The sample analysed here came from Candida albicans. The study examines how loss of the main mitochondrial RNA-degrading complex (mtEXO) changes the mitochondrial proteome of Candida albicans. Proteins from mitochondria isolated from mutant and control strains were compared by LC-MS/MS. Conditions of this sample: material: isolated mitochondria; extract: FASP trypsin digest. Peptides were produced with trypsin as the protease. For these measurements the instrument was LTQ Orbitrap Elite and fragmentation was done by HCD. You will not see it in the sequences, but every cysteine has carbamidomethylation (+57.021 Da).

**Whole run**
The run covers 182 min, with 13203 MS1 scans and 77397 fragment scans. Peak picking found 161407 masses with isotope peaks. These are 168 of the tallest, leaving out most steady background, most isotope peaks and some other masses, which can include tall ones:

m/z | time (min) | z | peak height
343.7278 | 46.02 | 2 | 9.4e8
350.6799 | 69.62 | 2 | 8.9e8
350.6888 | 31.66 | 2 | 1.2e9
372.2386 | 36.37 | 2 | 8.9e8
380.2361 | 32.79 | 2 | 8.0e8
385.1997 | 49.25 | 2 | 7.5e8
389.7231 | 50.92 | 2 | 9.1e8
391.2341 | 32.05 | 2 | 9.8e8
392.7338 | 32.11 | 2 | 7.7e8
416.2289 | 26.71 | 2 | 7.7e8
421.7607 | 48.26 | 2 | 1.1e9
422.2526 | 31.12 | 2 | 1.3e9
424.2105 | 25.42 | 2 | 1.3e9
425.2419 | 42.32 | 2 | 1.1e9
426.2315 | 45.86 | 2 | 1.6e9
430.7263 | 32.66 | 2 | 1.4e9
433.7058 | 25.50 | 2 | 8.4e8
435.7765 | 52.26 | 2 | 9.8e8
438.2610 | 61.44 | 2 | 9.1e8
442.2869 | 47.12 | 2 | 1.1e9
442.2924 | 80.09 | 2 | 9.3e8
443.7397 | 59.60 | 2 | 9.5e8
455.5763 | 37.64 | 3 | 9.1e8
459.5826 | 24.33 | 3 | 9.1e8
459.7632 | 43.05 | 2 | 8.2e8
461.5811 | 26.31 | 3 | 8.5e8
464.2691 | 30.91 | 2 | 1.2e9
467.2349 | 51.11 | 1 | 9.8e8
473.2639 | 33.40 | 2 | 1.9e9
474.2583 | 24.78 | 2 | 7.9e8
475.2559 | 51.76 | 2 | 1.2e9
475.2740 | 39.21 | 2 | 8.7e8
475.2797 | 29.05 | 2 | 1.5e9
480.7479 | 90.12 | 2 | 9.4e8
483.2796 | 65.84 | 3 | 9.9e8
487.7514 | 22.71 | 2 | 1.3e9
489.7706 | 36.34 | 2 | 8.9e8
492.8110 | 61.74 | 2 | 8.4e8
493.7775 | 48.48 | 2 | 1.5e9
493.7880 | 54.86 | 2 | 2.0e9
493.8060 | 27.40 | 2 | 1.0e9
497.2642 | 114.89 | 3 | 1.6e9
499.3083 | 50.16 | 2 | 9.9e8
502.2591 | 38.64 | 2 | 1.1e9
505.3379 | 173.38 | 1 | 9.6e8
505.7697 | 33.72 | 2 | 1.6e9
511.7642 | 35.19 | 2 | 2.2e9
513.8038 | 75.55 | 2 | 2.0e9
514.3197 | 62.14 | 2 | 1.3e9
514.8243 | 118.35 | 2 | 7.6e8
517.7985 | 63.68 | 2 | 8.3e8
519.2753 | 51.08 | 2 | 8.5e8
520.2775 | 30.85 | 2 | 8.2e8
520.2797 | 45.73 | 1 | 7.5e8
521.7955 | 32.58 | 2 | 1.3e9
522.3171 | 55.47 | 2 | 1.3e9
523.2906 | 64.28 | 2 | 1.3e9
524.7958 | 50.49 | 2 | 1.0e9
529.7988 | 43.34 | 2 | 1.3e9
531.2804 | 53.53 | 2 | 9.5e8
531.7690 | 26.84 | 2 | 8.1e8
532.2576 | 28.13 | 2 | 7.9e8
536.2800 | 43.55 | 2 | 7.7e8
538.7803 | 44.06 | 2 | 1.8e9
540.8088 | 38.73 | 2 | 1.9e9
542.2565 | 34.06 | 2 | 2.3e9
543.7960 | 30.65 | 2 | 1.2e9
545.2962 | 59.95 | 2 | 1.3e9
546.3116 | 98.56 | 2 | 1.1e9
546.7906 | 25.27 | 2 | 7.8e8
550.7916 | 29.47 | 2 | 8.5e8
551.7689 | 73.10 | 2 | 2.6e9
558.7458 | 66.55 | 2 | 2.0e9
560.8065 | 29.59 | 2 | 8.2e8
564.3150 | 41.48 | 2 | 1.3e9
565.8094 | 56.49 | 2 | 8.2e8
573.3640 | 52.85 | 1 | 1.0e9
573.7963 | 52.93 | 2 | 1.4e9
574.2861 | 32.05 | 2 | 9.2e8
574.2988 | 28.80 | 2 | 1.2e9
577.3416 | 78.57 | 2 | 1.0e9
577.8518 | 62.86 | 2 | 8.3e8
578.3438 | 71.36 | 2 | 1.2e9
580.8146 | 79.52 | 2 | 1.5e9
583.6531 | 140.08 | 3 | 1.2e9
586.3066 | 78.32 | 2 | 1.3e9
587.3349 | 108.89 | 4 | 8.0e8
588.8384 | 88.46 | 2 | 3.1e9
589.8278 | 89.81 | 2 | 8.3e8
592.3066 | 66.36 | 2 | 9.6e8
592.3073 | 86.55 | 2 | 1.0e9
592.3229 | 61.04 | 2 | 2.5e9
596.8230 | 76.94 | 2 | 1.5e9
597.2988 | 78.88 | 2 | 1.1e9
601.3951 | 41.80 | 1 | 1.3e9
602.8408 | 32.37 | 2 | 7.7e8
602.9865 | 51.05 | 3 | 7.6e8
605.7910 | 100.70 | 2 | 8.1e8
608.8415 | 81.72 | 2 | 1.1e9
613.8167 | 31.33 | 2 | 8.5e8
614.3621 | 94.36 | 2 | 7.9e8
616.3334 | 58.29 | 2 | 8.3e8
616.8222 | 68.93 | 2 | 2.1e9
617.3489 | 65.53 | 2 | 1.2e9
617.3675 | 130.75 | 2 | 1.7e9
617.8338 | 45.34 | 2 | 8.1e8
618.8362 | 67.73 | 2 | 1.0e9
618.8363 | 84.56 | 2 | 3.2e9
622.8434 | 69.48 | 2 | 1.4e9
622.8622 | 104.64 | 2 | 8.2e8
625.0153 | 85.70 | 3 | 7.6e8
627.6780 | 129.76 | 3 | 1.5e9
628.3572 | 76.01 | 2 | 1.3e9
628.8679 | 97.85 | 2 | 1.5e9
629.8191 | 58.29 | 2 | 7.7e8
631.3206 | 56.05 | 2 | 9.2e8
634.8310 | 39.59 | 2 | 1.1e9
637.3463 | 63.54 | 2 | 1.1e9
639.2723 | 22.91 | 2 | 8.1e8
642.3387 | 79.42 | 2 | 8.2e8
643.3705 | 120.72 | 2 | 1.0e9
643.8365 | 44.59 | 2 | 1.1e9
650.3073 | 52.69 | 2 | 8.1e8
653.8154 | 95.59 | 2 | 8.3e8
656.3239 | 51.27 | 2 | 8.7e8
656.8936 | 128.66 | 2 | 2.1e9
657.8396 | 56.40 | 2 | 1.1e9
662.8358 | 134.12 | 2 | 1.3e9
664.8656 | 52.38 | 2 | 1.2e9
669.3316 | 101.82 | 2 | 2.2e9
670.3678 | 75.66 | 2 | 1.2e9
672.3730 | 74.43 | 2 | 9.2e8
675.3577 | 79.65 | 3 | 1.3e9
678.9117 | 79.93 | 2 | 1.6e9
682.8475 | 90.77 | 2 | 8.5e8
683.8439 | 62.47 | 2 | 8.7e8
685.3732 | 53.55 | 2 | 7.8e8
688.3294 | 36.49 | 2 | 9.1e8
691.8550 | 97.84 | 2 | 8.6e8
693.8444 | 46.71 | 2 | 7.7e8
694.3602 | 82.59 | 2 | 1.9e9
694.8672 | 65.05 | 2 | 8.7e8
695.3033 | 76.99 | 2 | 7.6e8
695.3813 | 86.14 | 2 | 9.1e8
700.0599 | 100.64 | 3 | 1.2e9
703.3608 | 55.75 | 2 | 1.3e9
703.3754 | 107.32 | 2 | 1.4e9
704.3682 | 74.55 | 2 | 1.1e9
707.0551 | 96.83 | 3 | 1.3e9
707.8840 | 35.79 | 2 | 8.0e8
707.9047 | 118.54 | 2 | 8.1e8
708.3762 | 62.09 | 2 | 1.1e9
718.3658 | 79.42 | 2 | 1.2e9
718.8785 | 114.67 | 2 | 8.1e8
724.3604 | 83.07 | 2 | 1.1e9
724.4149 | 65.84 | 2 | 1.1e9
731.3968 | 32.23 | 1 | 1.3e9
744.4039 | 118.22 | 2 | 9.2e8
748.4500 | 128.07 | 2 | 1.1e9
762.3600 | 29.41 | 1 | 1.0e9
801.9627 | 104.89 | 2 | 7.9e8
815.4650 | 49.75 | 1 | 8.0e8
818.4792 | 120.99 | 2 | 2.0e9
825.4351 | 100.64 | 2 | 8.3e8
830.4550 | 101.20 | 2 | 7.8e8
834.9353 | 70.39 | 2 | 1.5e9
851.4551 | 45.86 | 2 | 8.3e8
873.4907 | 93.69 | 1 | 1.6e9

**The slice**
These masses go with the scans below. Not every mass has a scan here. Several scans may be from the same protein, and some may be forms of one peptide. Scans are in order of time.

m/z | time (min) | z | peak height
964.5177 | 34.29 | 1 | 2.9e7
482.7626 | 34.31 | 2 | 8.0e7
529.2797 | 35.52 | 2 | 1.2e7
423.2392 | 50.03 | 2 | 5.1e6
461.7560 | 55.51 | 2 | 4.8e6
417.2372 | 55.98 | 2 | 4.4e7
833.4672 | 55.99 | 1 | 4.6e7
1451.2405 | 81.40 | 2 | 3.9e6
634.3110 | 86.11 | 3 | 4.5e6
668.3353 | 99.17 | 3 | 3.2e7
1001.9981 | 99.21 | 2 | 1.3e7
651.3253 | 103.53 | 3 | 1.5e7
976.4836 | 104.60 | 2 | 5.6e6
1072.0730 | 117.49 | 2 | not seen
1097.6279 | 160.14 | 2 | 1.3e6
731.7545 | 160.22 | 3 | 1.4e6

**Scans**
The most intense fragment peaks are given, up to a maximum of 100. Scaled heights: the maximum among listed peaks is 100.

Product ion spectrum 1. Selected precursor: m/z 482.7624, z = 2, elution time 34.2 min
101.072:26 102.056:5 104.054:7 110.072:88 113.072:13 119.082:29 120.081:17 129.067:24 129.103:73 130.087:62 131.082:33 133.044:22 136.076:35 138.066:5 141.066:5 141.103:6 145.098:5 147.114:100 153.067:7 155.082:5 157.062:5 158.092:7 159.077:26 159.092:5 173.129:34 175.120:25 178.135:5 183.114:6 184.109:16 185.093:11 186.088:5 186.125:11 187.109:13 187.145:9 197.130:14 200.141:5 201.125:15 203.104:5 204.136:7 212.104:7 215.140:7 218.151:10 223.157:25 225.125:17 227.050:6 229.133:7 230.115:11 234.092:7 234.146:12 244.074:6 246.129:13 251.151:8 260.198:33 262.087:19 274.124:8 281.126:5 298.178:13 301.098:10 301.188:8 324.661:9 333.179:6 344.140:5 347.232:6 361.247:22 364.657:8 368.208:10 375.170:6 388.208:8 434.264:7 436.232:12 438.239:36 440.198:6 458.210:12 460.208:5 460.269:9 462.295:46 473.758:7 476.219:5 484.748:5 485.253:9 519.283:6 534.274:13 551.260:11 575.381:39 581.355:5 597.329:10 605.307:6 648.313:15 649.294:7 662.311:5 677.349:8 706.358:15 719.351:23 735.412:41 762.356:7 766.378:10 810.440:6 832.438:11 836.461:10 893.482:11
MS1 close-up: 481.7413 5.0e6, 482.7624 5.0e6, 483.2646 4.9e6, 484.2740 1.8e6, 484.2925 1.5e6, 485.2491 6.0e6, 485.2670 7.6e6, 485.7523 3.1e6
Match: AGTCITTIK
Confidence: 0.99
Close rivals: none
Protein: Autophagy-related protein 33 (CAALFM_C210170CA, A0A1D8PIN1)
Fragment ions:
147.11 y1 +K
260.20 y2 +I
361.25 y3 +T
462.30 y4 +T
575.38 y5 +I
735.41 y6 +C
368.21 y6^2
836.46 y7 +T
893.48 y8 +G
129.07 b2 +AG
230.12 b3 +T
129.10 y1-H2O
130.09 y1-NH3
438.24 y8-H2O^2
212.10 b3-H2O
101.07 a2
473.76 precursor-H2O^2
375.17 int TCI
476.22 int TCIT
133.04 imm C(cam)

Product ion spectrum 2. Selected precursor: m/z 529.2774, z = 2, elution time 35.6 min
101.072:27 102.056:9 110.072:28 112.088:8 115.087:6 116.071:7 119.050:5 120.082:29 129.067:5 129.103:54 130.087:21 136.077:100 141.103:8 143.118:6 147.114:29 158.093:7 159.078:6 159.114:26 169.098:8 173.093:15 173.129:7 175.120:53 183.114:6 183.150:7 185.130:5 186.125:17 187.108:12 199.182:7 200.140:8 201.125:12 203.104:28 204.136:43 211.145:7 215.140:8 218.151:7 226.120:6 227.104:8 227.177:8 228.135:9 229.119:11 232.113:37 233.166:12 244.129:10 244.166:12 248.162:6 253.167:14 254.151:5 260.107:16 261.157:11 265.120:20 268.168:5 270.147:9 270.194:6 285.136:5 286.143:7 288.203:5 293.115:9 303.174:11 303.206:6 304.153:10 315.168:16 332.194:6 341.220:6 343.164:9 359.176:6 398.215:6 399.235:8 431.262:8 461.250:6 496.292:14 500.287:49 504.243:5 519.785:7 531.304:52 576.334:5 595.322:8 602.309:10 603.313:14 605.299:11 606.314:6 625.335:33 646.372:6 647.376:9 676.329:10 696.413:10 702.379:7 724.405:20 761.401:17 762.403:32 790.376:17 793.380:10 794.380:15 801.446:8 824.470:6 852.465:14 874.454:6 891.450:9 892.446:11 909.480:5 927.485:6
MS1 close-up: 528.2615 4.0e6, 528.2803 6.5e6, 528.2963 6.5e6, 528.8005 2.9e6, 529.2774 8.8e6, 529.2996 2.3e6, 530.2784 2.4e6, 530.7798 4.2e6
Match: LDNLGFHNK
Confidence: 0.90
Close rivals: none
Protein: glycerol kinase (GUT1, Q59KQ1)
Fragment ions:
147.11 y1 +K
261.16 y2 +N
398.22 y3 +H
602.31 y5 +GF
229.12 b2 +LD
343.16 b3 +N
129.10 y1-H2O
130.09 y1-NH3
244.13 y2-NH3
201.13 a2
315.17 a3
110.07 imm H
120.08 imm F

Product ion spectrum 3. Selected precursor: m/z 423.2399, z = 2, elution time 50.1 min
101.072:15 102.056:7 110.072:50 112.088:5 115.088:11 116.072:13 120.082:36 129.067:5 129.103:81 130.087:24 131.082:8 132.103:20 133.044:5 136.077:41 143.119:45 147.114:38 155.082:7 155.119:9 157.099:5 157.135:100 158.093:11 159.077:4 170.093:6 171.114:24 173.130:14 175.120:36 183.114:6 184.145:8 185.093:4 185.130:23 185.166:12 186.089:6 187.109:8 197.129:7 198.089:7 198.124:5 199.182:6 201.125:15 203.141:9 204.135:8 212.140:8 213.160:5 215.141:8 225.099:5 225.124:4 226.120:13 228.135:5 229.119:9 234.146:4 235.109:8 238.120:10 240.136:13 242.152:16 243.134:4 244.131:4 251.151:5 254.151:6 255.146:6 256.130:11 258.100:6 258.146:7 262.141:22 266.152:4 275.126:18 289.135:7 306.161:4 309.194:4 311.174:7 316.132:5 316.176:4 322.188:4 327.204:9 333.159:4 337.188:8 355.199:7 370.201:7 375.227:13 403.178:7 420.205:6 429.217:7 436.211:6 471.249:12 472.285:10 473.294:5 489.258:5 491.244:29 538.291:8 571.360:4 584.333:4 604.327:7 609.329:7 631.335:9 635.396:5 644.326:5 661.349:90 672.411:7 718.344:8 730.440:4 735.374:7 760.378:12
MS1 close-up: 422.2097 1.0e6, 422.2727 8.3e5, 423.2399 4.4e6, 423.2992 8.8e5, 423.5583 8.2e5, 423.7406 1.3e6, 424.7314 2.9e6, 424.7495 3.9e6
Match: AIGIANMR
Confidence: 0.99
Close rivals: none
Protein: glycerol kinase (GUT1, Q59KQ1)
Fragment ions:
175.12 y1 +R
306.16 y2 +M
420.21 y3 +N
491.24 y4 +A
604.33 y5 +I
661.35 y6 +G
185.13 b2 +AI
242.15 b3 +G
158.09 y1-NH3
289.14 y2-NH3
403.18 y3-NH3
644.33 y6-NH3
157.14 a2
112.09 imm R-NH3

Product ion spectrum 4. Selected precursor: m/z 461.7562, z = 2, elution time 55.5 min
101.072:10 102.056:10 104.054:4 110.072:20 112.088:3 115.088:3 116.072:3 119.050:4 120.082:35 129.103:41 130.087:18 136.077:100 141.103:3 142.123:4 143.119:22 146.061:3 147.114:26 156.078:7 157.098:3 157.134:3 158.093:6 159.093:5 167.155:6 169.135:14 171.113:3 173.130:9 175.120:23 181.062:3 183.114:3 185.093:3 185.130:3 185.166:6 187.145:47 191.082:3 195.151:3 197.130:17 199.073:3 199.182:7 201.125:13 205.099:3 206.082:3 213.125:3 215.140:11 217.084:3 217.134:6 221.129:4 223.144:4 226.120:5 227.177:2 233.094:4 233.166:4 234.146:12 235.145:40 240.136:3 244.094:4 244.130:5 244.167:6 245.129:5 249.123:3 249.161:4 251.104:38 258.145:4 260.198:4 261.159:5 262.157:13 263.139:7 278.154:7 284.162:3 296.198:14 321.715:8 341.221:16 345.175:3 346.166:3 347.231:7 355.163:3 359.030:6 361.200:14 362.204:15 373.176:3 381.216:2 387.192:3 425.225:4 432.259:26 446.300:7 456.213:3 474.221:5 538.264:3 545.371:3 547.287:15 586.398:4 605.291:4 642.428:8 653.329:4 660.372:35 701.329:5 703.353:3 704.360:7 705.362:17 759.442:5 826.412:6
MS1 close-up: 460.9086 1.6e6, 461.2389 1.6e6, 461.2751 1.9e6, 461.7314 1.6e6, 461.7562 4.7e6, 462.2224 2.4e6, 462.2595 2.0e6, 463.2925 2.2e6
Match: YVIDSGLR
Confidence: 0.80
Close rivals: none
Protein: RNA helicase (CAALFM_C601040CA, A0A1D8PPJ3), if the peptide is right
Fragment ions:
175.12 y1 +R
432.26 y4 +SGL
547.29 y5 +D
660.37 y6 +I
759.44 y7 +V
263.14 b2 +YV
158.09 y1-NH3
245.13 b2-H2O
235.15 a2
240.14 int SGL-H2O
258.15 int SGL
373.18 int IDSG
112.09 imm R-NH3
136.08 imm Y

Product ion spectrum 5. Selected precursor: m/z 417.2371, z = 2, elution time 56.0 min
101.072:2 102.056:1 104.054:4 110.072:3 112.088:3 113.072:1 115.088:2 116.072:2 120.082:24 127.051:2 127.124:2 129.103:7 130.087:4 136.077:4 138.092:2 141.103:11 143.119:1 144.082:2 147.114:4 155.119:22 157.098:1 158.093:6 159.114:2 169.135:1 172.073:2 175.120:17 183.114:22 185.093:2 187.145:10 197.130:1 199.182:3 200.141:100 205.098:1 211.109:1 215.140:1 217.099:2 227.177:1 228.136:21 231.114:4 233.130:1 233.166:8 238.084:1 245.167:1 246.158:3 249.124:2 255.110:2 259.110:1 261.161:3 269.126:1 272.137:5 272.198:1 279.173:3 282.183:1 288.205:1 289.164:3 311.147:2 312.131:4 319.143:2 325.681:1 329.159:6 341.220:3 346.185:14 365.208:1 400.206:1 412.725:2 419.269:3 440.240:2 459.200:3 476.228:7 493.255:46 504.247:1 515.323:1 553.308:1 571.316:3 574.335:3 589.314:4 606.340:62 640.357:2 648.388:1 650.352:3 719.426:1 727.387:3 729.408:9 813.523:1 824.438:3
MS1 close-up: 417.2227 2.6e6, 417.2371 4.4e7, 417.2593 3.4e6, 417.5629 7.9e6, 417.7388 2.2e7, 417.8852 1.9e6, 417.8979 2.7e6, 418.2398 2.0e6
Match: NIIFGNR
Confidence: 0.99
Close rivals: none
Protein: Autophagy-related protein 33 (CAALFM_C210170CA, A0A1D8PIN1)
Fragment ions:
175.12 y1 +R
289.16 y2 +N
346.19 y3 +G
493.26 y4 +F
606.34 y5 +I
719.43 y6 +I
228.14 b2 +NI
341.22 b3 +I
158.09 y1-NH3
272.14 y2-NH3
329.16 y3-NH3
476.23 y4-NH3
589.31 y5-NH3
211.11 b2-NH3
200.14 a2
172.07 int GN
199.18 int II-CO
205.10 int FG
227.18 int II
233.17 int IF-CO
261.16 int IF
319.14 int FGN
112.09 imm R-NH3
120.08 imm F

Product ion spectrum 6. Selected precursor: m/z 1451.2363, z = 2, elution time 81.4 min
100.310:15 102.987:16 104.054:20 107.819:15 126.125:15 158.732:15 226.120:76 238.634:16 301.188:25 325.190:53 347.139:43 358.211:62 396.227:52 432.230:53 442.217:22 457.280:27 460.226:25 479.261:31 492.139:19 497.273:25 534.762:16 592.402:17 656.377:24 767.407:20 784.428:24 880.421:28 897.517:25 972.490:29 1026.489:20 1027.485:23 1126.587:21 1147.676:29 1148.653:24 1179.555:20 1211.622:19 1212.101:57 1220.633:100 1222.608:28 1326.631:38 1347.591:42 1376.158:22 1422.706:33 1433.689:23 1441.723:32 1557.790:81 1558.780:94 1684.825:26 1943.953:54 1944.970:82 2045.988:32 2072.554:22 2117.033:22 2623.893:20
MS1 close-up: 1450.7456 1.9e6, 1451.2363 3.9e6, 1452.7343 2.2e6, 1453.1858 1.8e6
Match: no confident match

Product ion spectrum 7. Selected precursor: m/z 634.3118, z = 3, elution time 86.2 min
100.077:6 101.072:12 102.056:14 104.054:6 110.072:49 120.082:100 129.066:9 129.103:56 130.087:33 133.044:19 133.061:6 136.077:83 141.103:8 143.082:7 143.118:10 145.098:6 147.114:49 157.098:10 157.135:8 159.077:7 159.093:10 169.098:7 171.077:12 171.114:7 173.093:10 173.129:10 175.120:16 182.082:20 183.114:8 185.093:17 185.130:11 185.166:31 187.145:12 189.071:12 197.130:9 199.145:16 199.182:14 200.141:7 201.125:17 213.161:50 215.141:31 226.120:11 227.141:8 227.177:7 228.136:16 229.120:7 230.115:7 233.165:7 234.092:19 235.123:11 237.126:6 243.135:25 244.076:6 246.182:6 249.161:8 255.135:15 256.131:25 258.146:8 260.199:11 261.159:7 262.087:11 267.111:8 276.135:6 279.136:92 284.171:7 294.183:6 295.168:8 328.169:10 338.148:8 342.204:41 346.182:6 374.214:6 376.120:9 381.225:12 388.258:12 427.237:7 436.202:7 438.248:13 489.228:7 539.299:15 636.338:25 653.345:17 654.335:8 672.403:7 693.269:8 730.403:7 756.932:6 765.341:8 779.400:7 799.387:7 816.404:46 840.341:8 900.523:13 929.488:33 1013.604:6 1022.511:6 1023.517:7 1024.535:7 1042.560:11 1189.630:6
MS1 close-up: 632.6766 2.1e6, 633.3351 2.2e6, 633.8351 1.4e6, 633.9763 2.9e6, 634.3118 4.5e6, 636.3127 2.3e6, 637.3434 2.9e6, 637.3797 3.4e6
Match: CTYGTGAFLLYNTGPHK selected as M+1
Confidence: 0.99
Close rivals: none
Protein: glycerol kinase (GUT1, Q59KQ1)
Fragment ions:
147.11 y1 +K
284.17 y2 +H
381.23 y3 +P
438.25 y4 +G
539.30 y5 +T
653.35 y6 +N
816.40 y7 +Y
929.49 y8 +L
1189.63 y10 +FL
262.09 b2 +CT
129.10 y1-H2O
130.09 y1-NH3
244.08 b2-H2O
693.27 b7-H2O
840.34 b8-H2O
133.04 a1
234.09 a2
230.12 int TGA
256.13 int TGP
276.14 int GAF
110.07 imm H
120.08 imm F
136.08 imm Y

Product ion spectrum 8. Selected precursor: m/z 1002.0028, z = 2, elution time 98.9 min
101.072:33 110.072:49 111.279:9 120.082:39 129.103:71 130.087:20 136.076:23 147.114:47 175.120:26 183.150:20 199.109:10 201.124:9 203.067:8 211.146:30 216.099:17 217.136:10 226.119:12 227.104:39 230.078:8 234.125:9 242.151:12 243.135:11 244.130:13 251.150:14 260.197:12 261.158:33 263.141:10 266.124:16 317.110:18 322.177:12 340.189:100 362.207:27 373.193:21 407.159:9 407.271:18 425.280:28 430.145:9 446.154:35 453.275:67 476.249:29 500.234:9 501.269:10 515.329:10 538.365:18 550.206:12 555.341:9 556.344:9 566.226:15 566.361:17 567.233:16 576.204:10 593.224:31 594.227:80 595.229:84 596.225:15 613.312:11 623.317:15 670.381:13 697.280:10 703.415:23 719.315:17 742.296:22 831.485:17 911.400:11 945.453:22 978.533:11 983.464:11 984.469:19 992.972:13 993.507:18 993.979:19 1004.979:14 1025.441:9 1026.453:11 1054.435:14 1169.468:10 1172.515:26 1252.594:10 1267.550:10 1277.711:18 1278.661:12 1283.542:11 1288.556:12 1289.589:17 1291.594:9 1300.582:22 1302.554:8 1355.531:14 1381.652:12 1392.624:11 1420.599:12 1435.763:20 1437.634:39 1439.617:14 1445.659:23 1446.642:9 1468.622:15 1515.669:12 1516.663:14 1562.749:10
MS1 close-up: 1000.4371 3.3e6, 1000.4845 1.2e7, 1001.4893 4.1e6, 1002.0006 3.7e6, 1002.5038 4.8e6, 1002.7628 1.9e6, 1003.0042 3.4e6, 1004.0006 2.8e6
Match: LPELIHQFNCQFNTNK
Confidence: 0.99
Close rivals: none
Protein: Autophagy-related protein 33 (CAALFM_C210170CA, A0A1D8PIN1)
Fragment ions:
147.11 y1 +K
261.16 y2 +N
362.21 y3 +T
476.25 y4 +N
623.32 y5 +F
911.40 y7 +CQ
1025.44 y8 +N
1172.52 y9 +F
1300.58 y10 +Q
1437.63 y11 +H
719.32 y11^2
945.45 y15^2
211.15 b2 +LP
340.19 b3 +E
453.28 b4 +L
566.36 b5 +I
703.42 b6 +H
831.49 b7 +Q
978.53 b8 +F
1252.59 b10 +NC
129.10 y1-H2O
130.09 y1-NH3
244.13 y2-NH3
1283.54 y10-NH3
1420.60 y11-NH3
322.18 b3-H2O
183.15 a2
425.28 a4
538.37 a5
992.97 precursor-H2O^2
101.07 imm Q
110.07 imm H
120.08 imm F
1026.45 y8 M+1

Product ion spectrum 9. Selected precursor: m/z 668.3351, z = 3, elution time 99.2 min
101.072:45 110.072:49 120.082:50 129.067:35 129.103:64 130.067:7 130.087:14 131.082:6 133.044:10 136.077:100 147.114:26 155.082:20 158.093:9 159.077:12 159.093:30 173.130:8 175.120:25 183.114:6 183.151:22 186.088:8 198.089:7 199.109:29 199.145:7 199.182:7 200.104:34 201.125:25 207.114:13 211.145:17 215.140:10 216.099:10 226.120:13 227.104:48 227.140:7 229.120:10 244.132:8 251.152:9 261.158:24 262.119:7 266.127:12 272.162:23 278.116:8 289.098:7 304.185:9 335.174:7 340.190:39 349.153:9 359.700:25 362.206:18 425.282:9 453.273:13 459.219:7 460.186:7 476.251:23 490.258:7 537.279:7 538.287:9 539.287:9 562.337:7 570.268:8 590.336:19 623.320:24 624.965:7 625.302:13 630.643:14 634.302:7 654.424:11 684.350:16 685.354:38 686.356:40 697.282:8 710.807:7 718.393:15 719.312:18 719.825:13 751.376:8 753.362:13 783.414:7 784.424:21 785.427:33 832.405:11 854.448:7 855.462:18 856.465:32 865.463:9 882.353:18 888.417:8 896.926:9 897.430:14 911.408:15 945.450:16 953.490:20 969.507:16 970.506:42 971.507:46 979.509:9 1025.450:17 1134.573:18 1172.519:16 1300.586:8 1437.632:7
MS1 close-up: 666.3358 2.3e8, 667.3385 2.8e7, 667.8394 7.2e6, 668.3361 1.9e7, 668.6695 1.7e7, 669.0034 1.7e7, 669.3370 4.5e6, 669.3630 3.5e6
Same neutral mass as scan 8, at another charge and at about the same time. The peaks in common include scan 8's y5, y7, y8, y9, y10, y11, y11^2 and y15^2.
Match: LPELIHQFNCQFNTNK
Confidence: 0.99
Close rivals: none
Protein: Autophagy-related protein 33 (CAALFM_C210170CA, A0A1D8PIN1)
Fragment ions:
147.11 y1 +K
261.16 y2 +N
131.08 y2^2
362.21 y3 +T
476.25 y4 +N
623.32 y5 +F
751.38 y6 +Q
911.41 y7 +C
1025.45 y8 +N
1172.52 y9 +F
1300.59 y10 +Q
1437.63 y11 +H
719.31 y11^2
832.41 y13^2 +LI
896.93 y14^2 +E
945.45 y15^2 +P
630.64 y15^3
211.15 b2 +LP
340.19 b3 +E
453.27 b4 +L
129.10 y1-H2O
130.09 y1-NH3
244.13 y2-NH3
459.22 y4-NH3
710.81 y11-NH3^2
888.42 y14-NH3^2
538.29 b9-NH3^2
183.15 a2
590.34 int PELIH
718.39 int PELIHQ
101.07 imm Q
110.07 imm H
120.08 imm F
133.04 imm C(cam)
897.43 y14^2 M+1

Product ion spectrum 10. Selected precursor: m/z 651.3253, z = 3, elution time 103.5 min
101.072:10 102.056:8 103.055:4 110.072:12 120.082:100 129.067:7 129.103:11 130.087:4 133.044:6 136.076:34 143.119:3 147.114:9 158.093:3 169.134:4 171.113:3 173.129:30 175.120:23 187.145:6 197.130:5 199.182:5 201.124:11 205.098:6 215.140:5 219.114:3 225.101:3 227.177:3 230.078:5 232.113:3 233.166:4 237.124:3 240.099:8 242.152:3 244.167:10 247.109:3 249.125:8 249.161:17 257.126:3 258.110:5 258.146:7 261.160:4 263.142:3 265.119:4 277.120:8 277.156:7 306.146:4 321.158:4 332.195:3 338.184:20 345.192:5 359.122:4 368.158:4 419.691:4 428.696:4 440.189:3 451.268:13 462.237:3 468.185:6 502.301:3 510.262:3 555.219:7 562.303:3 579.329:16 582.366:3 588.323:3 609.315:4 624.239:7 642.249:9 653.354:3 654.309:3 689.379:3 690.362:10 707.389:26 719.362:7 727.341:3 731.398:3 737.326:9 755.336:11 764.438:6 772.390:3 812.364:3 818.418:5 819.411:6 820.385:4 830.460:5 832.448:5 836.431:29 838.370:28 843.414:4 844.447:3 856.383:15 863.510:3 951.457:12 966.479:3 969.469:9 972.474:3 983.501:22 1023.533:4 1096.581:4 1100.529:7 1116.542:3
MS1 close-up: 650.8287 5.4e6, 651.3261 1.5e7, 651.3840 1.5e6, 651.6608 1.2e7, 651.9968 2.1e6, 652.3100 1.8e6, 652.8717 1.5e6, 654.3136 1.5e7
Match: DGGTHSSITLFEQQLYR
Confidence: 0.99
Close rivals: none
Protein: Autophagy-related protein 33 (CAALFM_C210170CA, A0A1D8PIN1)
Fragment ions:
175.12 y1 +R
338.18 y2 +Y
451.27 y3 +L
579.33 y4 +Q
707.39 y5 +Q
836.43 y6 +E
983.50 y7 +F
1096.58 y8 +L
230.08 b3 +DGG
468.19 b5 +TH
555.22 b6 +S
642.25 b7 +S
755.34 b8 +I
856.38 b9 +T
428.70 b9^2
969.47 b10 +L
1116.54 b11 +F
158.09 y1-NH3
321.16 y2-NH3
562.30 y4-NH3
690.36 y5-NH3
818.42 y6-H2O
819.41 y6-NH3
966.48 y7-NH3
624.24 b7-H2O
737.33 b8-H2O
838.37 b9-H2O
419.69 b9-H2O^2
951.46 b10-H2O
440.19 a5
727.34 a8
187.15 int IT-CO
197.13 int IT-H2O
215.14 int IT
225.10 int HS
233.17 int LF-CO
240.10 int EQ-H2O
242.15 int QL
249.13 int FE-CO
249.16 int LY-CO
257.13 int QQ
258.11 int EQ
261.16 int LF
277.12 int FE
277.16 int LY
101.07 imm Q
102.06 imm E
110.07 imm H
120.08 imm F
136.08 imm Y
Probably co-isolated: SLGAEAYVDFTK [z=2] - y1 147.11, b2 201.12, b3 258.15, y4 510.26, y6 772.39, y8 972.47, y10 1100.53

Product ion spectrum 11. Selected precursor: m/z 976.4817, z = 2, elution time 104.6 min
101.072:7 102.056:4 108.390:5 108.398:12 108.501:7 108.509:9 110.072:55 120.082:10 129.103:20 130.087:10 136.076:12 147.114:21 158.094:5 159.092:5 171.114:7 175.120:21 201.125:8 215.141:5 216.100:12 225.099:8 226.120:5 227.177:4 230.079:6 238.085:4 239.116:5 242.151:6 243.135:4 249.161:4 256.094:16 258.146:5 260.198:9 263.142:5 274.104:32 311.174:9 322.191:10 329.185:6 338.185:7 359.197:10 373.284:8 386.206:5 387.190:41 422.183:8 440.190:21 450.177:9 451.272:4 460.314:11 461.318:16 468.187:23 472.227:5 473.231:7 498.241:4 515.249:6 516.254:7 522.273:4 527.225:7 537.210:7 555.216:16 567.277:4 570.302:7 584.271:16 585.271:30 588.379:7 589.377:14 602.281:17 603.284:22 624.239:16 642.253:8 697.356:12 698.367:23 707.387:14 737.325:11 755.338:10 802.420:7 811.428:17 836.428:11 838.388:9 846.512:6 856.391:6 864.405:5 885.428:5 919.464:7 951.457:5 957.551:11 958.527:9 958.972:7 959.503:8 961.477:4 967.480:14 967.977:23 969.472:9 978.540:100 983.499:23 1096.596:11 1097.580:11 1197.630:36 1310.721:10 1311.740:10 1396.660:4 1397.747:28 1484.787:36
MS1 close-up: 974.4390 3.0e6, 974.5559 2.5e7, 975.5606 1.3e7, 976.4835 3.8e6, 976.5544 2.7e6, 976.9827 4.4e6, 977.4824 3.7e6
The same neutral mass as scan 10, at another charge. Recurring here: scan 10's b10, y1, y2, y3, y5, y6, y7 and y8.
Match: DGGTHSSITLFEQQLYR
Confidence: 0.99
Close rivals: none
Protein: Autophagy-related protein 33 (CAALFM_C210170CA, A0A1D8PIN1)
Fragment ions:
175.12 y1 +R
338.19 y2 +Y
451.27 y3 +L
707.39 y5 +QQ
836.43 y6 +E
983.50 y7 +F
1096.60 y8 +L
1197.63 y9 +T
1310.72 y10 +I
1397.75 y11 +S
1484.79 y12 +S
811.43 y13^2 +H
230.08 b3 +DGG
468.19 b5 +TH
555.22 b6 +S
642.25 b7 +S
755.34 b8 +I
856.39 b9 +T
969.47 b10 +L
158.09 y1-NH3
802.42 y13-H2O^2
450.18 b5-H2O
537.21 b6-H2O
624.24 b7-H2O
737.33 b8-H2O
951.46 b10-H2O
440.19 a5
527.23 a6
967.48 precursor-H2O^2
967.98 precursor-NH3^2
216.10 int GGT
101.07 imm Q
102.06 imm E
110.07 imm H
120.08 imm F
136.08 imm Y

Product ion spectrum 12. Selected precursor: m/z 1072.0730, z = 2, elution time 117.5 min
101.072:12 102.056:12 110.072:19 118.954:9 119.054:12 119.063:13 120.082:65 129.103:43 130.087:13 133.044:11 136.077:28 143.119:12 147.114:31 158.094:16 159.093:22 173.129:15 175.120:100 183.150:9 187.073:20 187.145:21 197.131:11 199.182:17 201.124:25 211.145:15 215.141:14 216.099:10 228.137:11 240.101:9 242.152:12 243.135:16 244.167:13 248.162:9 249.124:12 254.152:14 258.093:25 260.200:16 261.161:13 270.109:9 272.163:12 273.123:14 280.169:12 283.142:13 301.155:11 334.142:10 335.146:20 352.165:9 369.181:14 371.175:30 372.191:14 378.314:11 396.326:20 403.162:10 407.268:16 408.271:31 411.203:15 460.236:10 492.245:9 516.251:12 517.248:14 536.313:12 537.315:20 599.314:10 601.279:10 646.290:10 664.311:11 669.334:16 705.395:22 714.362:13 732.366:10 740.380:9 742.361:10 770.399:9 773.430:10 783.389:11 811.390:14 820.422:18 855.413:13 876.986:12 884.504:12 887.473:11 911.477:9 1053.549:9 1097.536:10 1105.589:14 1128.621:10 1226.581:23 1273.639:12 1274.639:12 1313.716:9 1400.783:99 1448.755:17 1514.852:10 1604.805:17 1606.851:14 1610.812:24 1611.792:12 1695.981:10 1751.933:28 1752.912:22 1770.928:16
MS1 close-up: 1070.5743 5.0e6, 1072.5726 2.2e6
Match: VSNAPCIPVVATIDIGTTSAR selected as M+1
Confidence: 0.90
Close rivals: none
Protein: glycerol kinase (GUT1, Q59KQ1)
Fragment ions:
175.12 y1 +R
705.40 y7
820.42 y8 +D
1105.59 y11 +ATI
1400.78 y14 +PVV
301.16 b3 +VSN
372.19 b4 +A
742.36 b7 +PCI
158.09 y1-NH3
283.14 b3-H2O
714.36 a7
254.15 int VAT-H2O
272.16 int VAT
273.12 int SNA
371.18 int PCI
133.04 imm C(cam)

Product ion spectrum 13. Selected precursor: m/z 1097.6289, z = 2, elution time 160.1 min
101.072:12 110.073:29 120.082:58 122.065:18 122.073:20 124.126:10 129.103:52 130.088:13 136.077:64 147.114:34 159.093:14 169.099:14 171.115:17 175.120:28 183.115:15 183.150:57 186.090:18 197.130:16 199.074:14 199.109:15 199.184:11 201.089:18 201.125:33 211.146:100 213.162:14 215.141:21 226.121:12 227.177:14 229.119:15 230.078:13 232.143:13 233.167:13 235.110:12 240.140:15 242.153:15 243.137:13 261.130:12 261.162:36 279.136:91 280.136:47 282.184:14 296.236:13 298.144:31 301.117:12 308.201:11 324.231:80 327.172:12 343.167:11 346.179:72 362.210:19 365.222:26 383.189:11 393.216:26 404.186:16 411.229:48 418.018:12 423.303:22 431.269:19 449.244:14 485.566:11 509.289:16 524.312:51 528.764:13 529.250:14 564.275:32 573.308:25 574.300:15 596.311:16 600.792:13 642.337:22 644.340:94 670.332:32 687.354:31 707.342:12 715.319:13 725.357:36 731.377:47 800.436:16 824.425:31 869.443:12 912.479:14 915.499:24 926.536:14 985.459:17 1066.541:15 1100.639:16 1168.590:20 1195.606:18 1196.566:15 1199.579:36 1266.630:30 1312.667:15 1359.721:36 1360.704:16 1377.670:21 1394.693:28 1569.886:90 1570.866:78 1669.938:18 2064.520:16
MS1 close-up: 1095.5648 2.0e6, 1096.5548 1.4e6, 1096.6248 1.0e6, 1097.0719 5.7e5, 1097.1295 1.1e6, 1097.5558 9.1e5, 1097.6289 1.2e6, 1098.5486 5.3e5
Match: EAPLIVPLPLYAALSPGQQSK selected as M+2
Confidence: 0.99
Close rivals: none
Protein: RNA helicase (CAALFM_C601040CA, A0A1D8PPJ3)
Fragment ions:
147.11 y1 +K
362.21 y3 +QS
644.34 y6 +PGQ
731.38 y7 +S
915.50 y9 +AL
1359.72 y13
1569.89 y15 +PL
201.09 b2 +EA
298.14 b3 +P
411.23 b4 +L
524.31 b5 +I
129.10 y1-H2O
130.09 y1-NH3
280.14 b3-H2O
393.22 b4-H2O
282.18 int APL
308.20 int PLP
324.23 int PLI
423.30 int PLIV
101.07 imm Q
136.08 imm Y

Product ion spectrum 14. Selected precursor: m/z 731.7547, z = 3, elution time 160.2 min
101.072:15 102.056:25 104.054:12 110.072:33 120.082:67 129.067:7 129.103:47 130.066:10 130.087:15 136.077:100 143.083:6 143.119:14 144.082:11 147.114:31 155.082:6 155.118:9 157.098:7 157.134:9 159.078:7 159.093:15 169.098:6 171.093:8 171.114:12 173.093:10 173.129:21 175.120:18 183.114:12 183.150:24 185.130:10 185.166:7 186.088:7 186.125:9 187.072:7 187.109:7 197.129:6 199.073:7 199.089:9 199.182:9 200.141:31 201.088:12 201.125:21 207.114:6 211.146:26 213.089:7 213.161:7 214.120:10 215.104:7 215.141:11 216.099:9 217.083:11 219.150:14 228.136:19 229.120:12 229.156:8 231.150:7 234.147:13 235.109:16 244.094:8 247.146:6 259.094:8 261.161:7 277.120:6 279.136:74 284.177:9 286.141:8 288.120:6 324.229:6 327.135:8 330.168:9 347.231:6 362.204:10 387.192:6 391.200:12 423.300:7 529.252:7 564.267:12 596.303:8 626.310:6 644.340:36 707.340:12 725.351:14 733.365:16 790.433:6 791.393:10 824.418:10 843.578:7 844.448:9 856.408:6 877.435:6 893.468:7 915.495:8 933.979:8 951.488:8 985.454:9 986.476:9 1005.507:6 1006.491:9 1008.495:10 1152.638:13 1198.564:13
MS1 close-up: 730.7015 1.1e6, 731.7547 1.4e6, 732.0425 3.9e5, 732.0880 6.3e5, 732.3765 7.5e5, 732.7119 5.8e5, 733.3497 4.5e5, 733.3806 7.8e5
Match: EAPLIVPLPLYAALSPGQQSK selected as M+1
Confidence: 0.70
Close rivals: none
Protein: RNA helicase (CAALFM_C601040CA, A0A1D8PPJ3), if the peptide is right
Fragment ions:
147.11 y1 +K
234.15 y2 +S
362.20 y3 +Q
644.34 y6 +PGQ
915.50 y9 +ALS
201.09 b2 +EA
129.10 y1-H2O
130.09 y1-NH3
102.06 a1
173.09 a2
324.23 int PLI
423.30 int PLIV
101.07 imm Q
136.08 imm Y

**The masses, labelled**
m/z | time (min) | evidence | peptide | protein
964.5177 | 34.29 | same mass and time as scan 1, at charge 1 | AGTCITTIK | Autophagy-related protein 33 (A0A1D8PIN1)
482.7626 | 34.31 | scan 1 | AGTCITTIK | Autophagy-related protein 33 (A0A1D8PIN1)
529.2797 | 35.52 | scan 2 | LDNLGFHNK | GUT1
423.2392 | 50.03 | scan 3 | AIGIANMR | GUT1
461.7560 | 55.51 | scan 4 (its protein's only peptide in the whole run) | YVIDSGLR (uncertain) | RNA helicase (A0A1D8PPJ3), if the peptide is right (rests on one peptide)
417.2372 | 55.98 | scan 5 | NIIFGNR | Autophagy-related protein 33 (A0A1D8PIN1)
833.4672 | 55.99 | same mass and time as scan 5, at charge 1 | NIIFGNR | Autophagy-related protein 33 (A0A1D8PIN1)
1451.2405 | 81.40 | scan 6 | unknown | -
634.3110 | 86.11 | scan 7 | CTYGTGAFLLYNTGPHK selected as M+1 | GUT1
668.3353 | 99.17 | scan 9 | LPELIHQFNCQFNTNK | Autophagy-related protein 33 (A0A1D8PIN1)
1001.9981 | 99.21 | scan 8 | LPELIHQFNCQFNTNK | Autophagy-related protein 33 (A0A1D8PIN1)
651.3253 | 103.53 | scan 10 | DGGTHSSITLFEQQLYR | Autophagy-related protein 33 (A0A1D8PIN1)
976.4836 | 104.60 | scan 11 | DGGTHSSITLFEQQLYR | Autophagy-related protein 33 (A0A1D8PIN1)
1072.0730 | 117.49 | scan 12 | VSNAPCIPVVATIDIGTTSAR selected as M+1 | GUT1
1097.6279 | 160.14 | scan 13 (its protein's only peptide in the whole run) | EAPLIVPLPLYAALSPGQQSK selected as M+2 | RNA helicase (A0A1D8PPJ3) (rests on one peptide)
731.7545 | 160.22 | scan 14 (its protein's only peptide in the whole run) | EAPLIVPLPLYAALSPGQQSK selected as M+1 (uncertain) | RNA helicase (A0A1D8PPJ3), if the peptide is right (rests on one peptide)

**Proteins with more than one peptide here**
- Scans 1, 5, 8, 9, 10 and 11: 4 peptides of Autophagy-related protein 33 (CAALFM_C210170CA, A0A1D8PIN1). These scans cover residues 2-10, 32-64 and 67-73 of its 282 residues.
- Scans 2, 3, 7 and 12: 4 peptides of glycerol kinase (GUT1, Q59KQ1). These scans cover residues 5-25, 147-154, 310-318 and 359-375 of its 631 residues.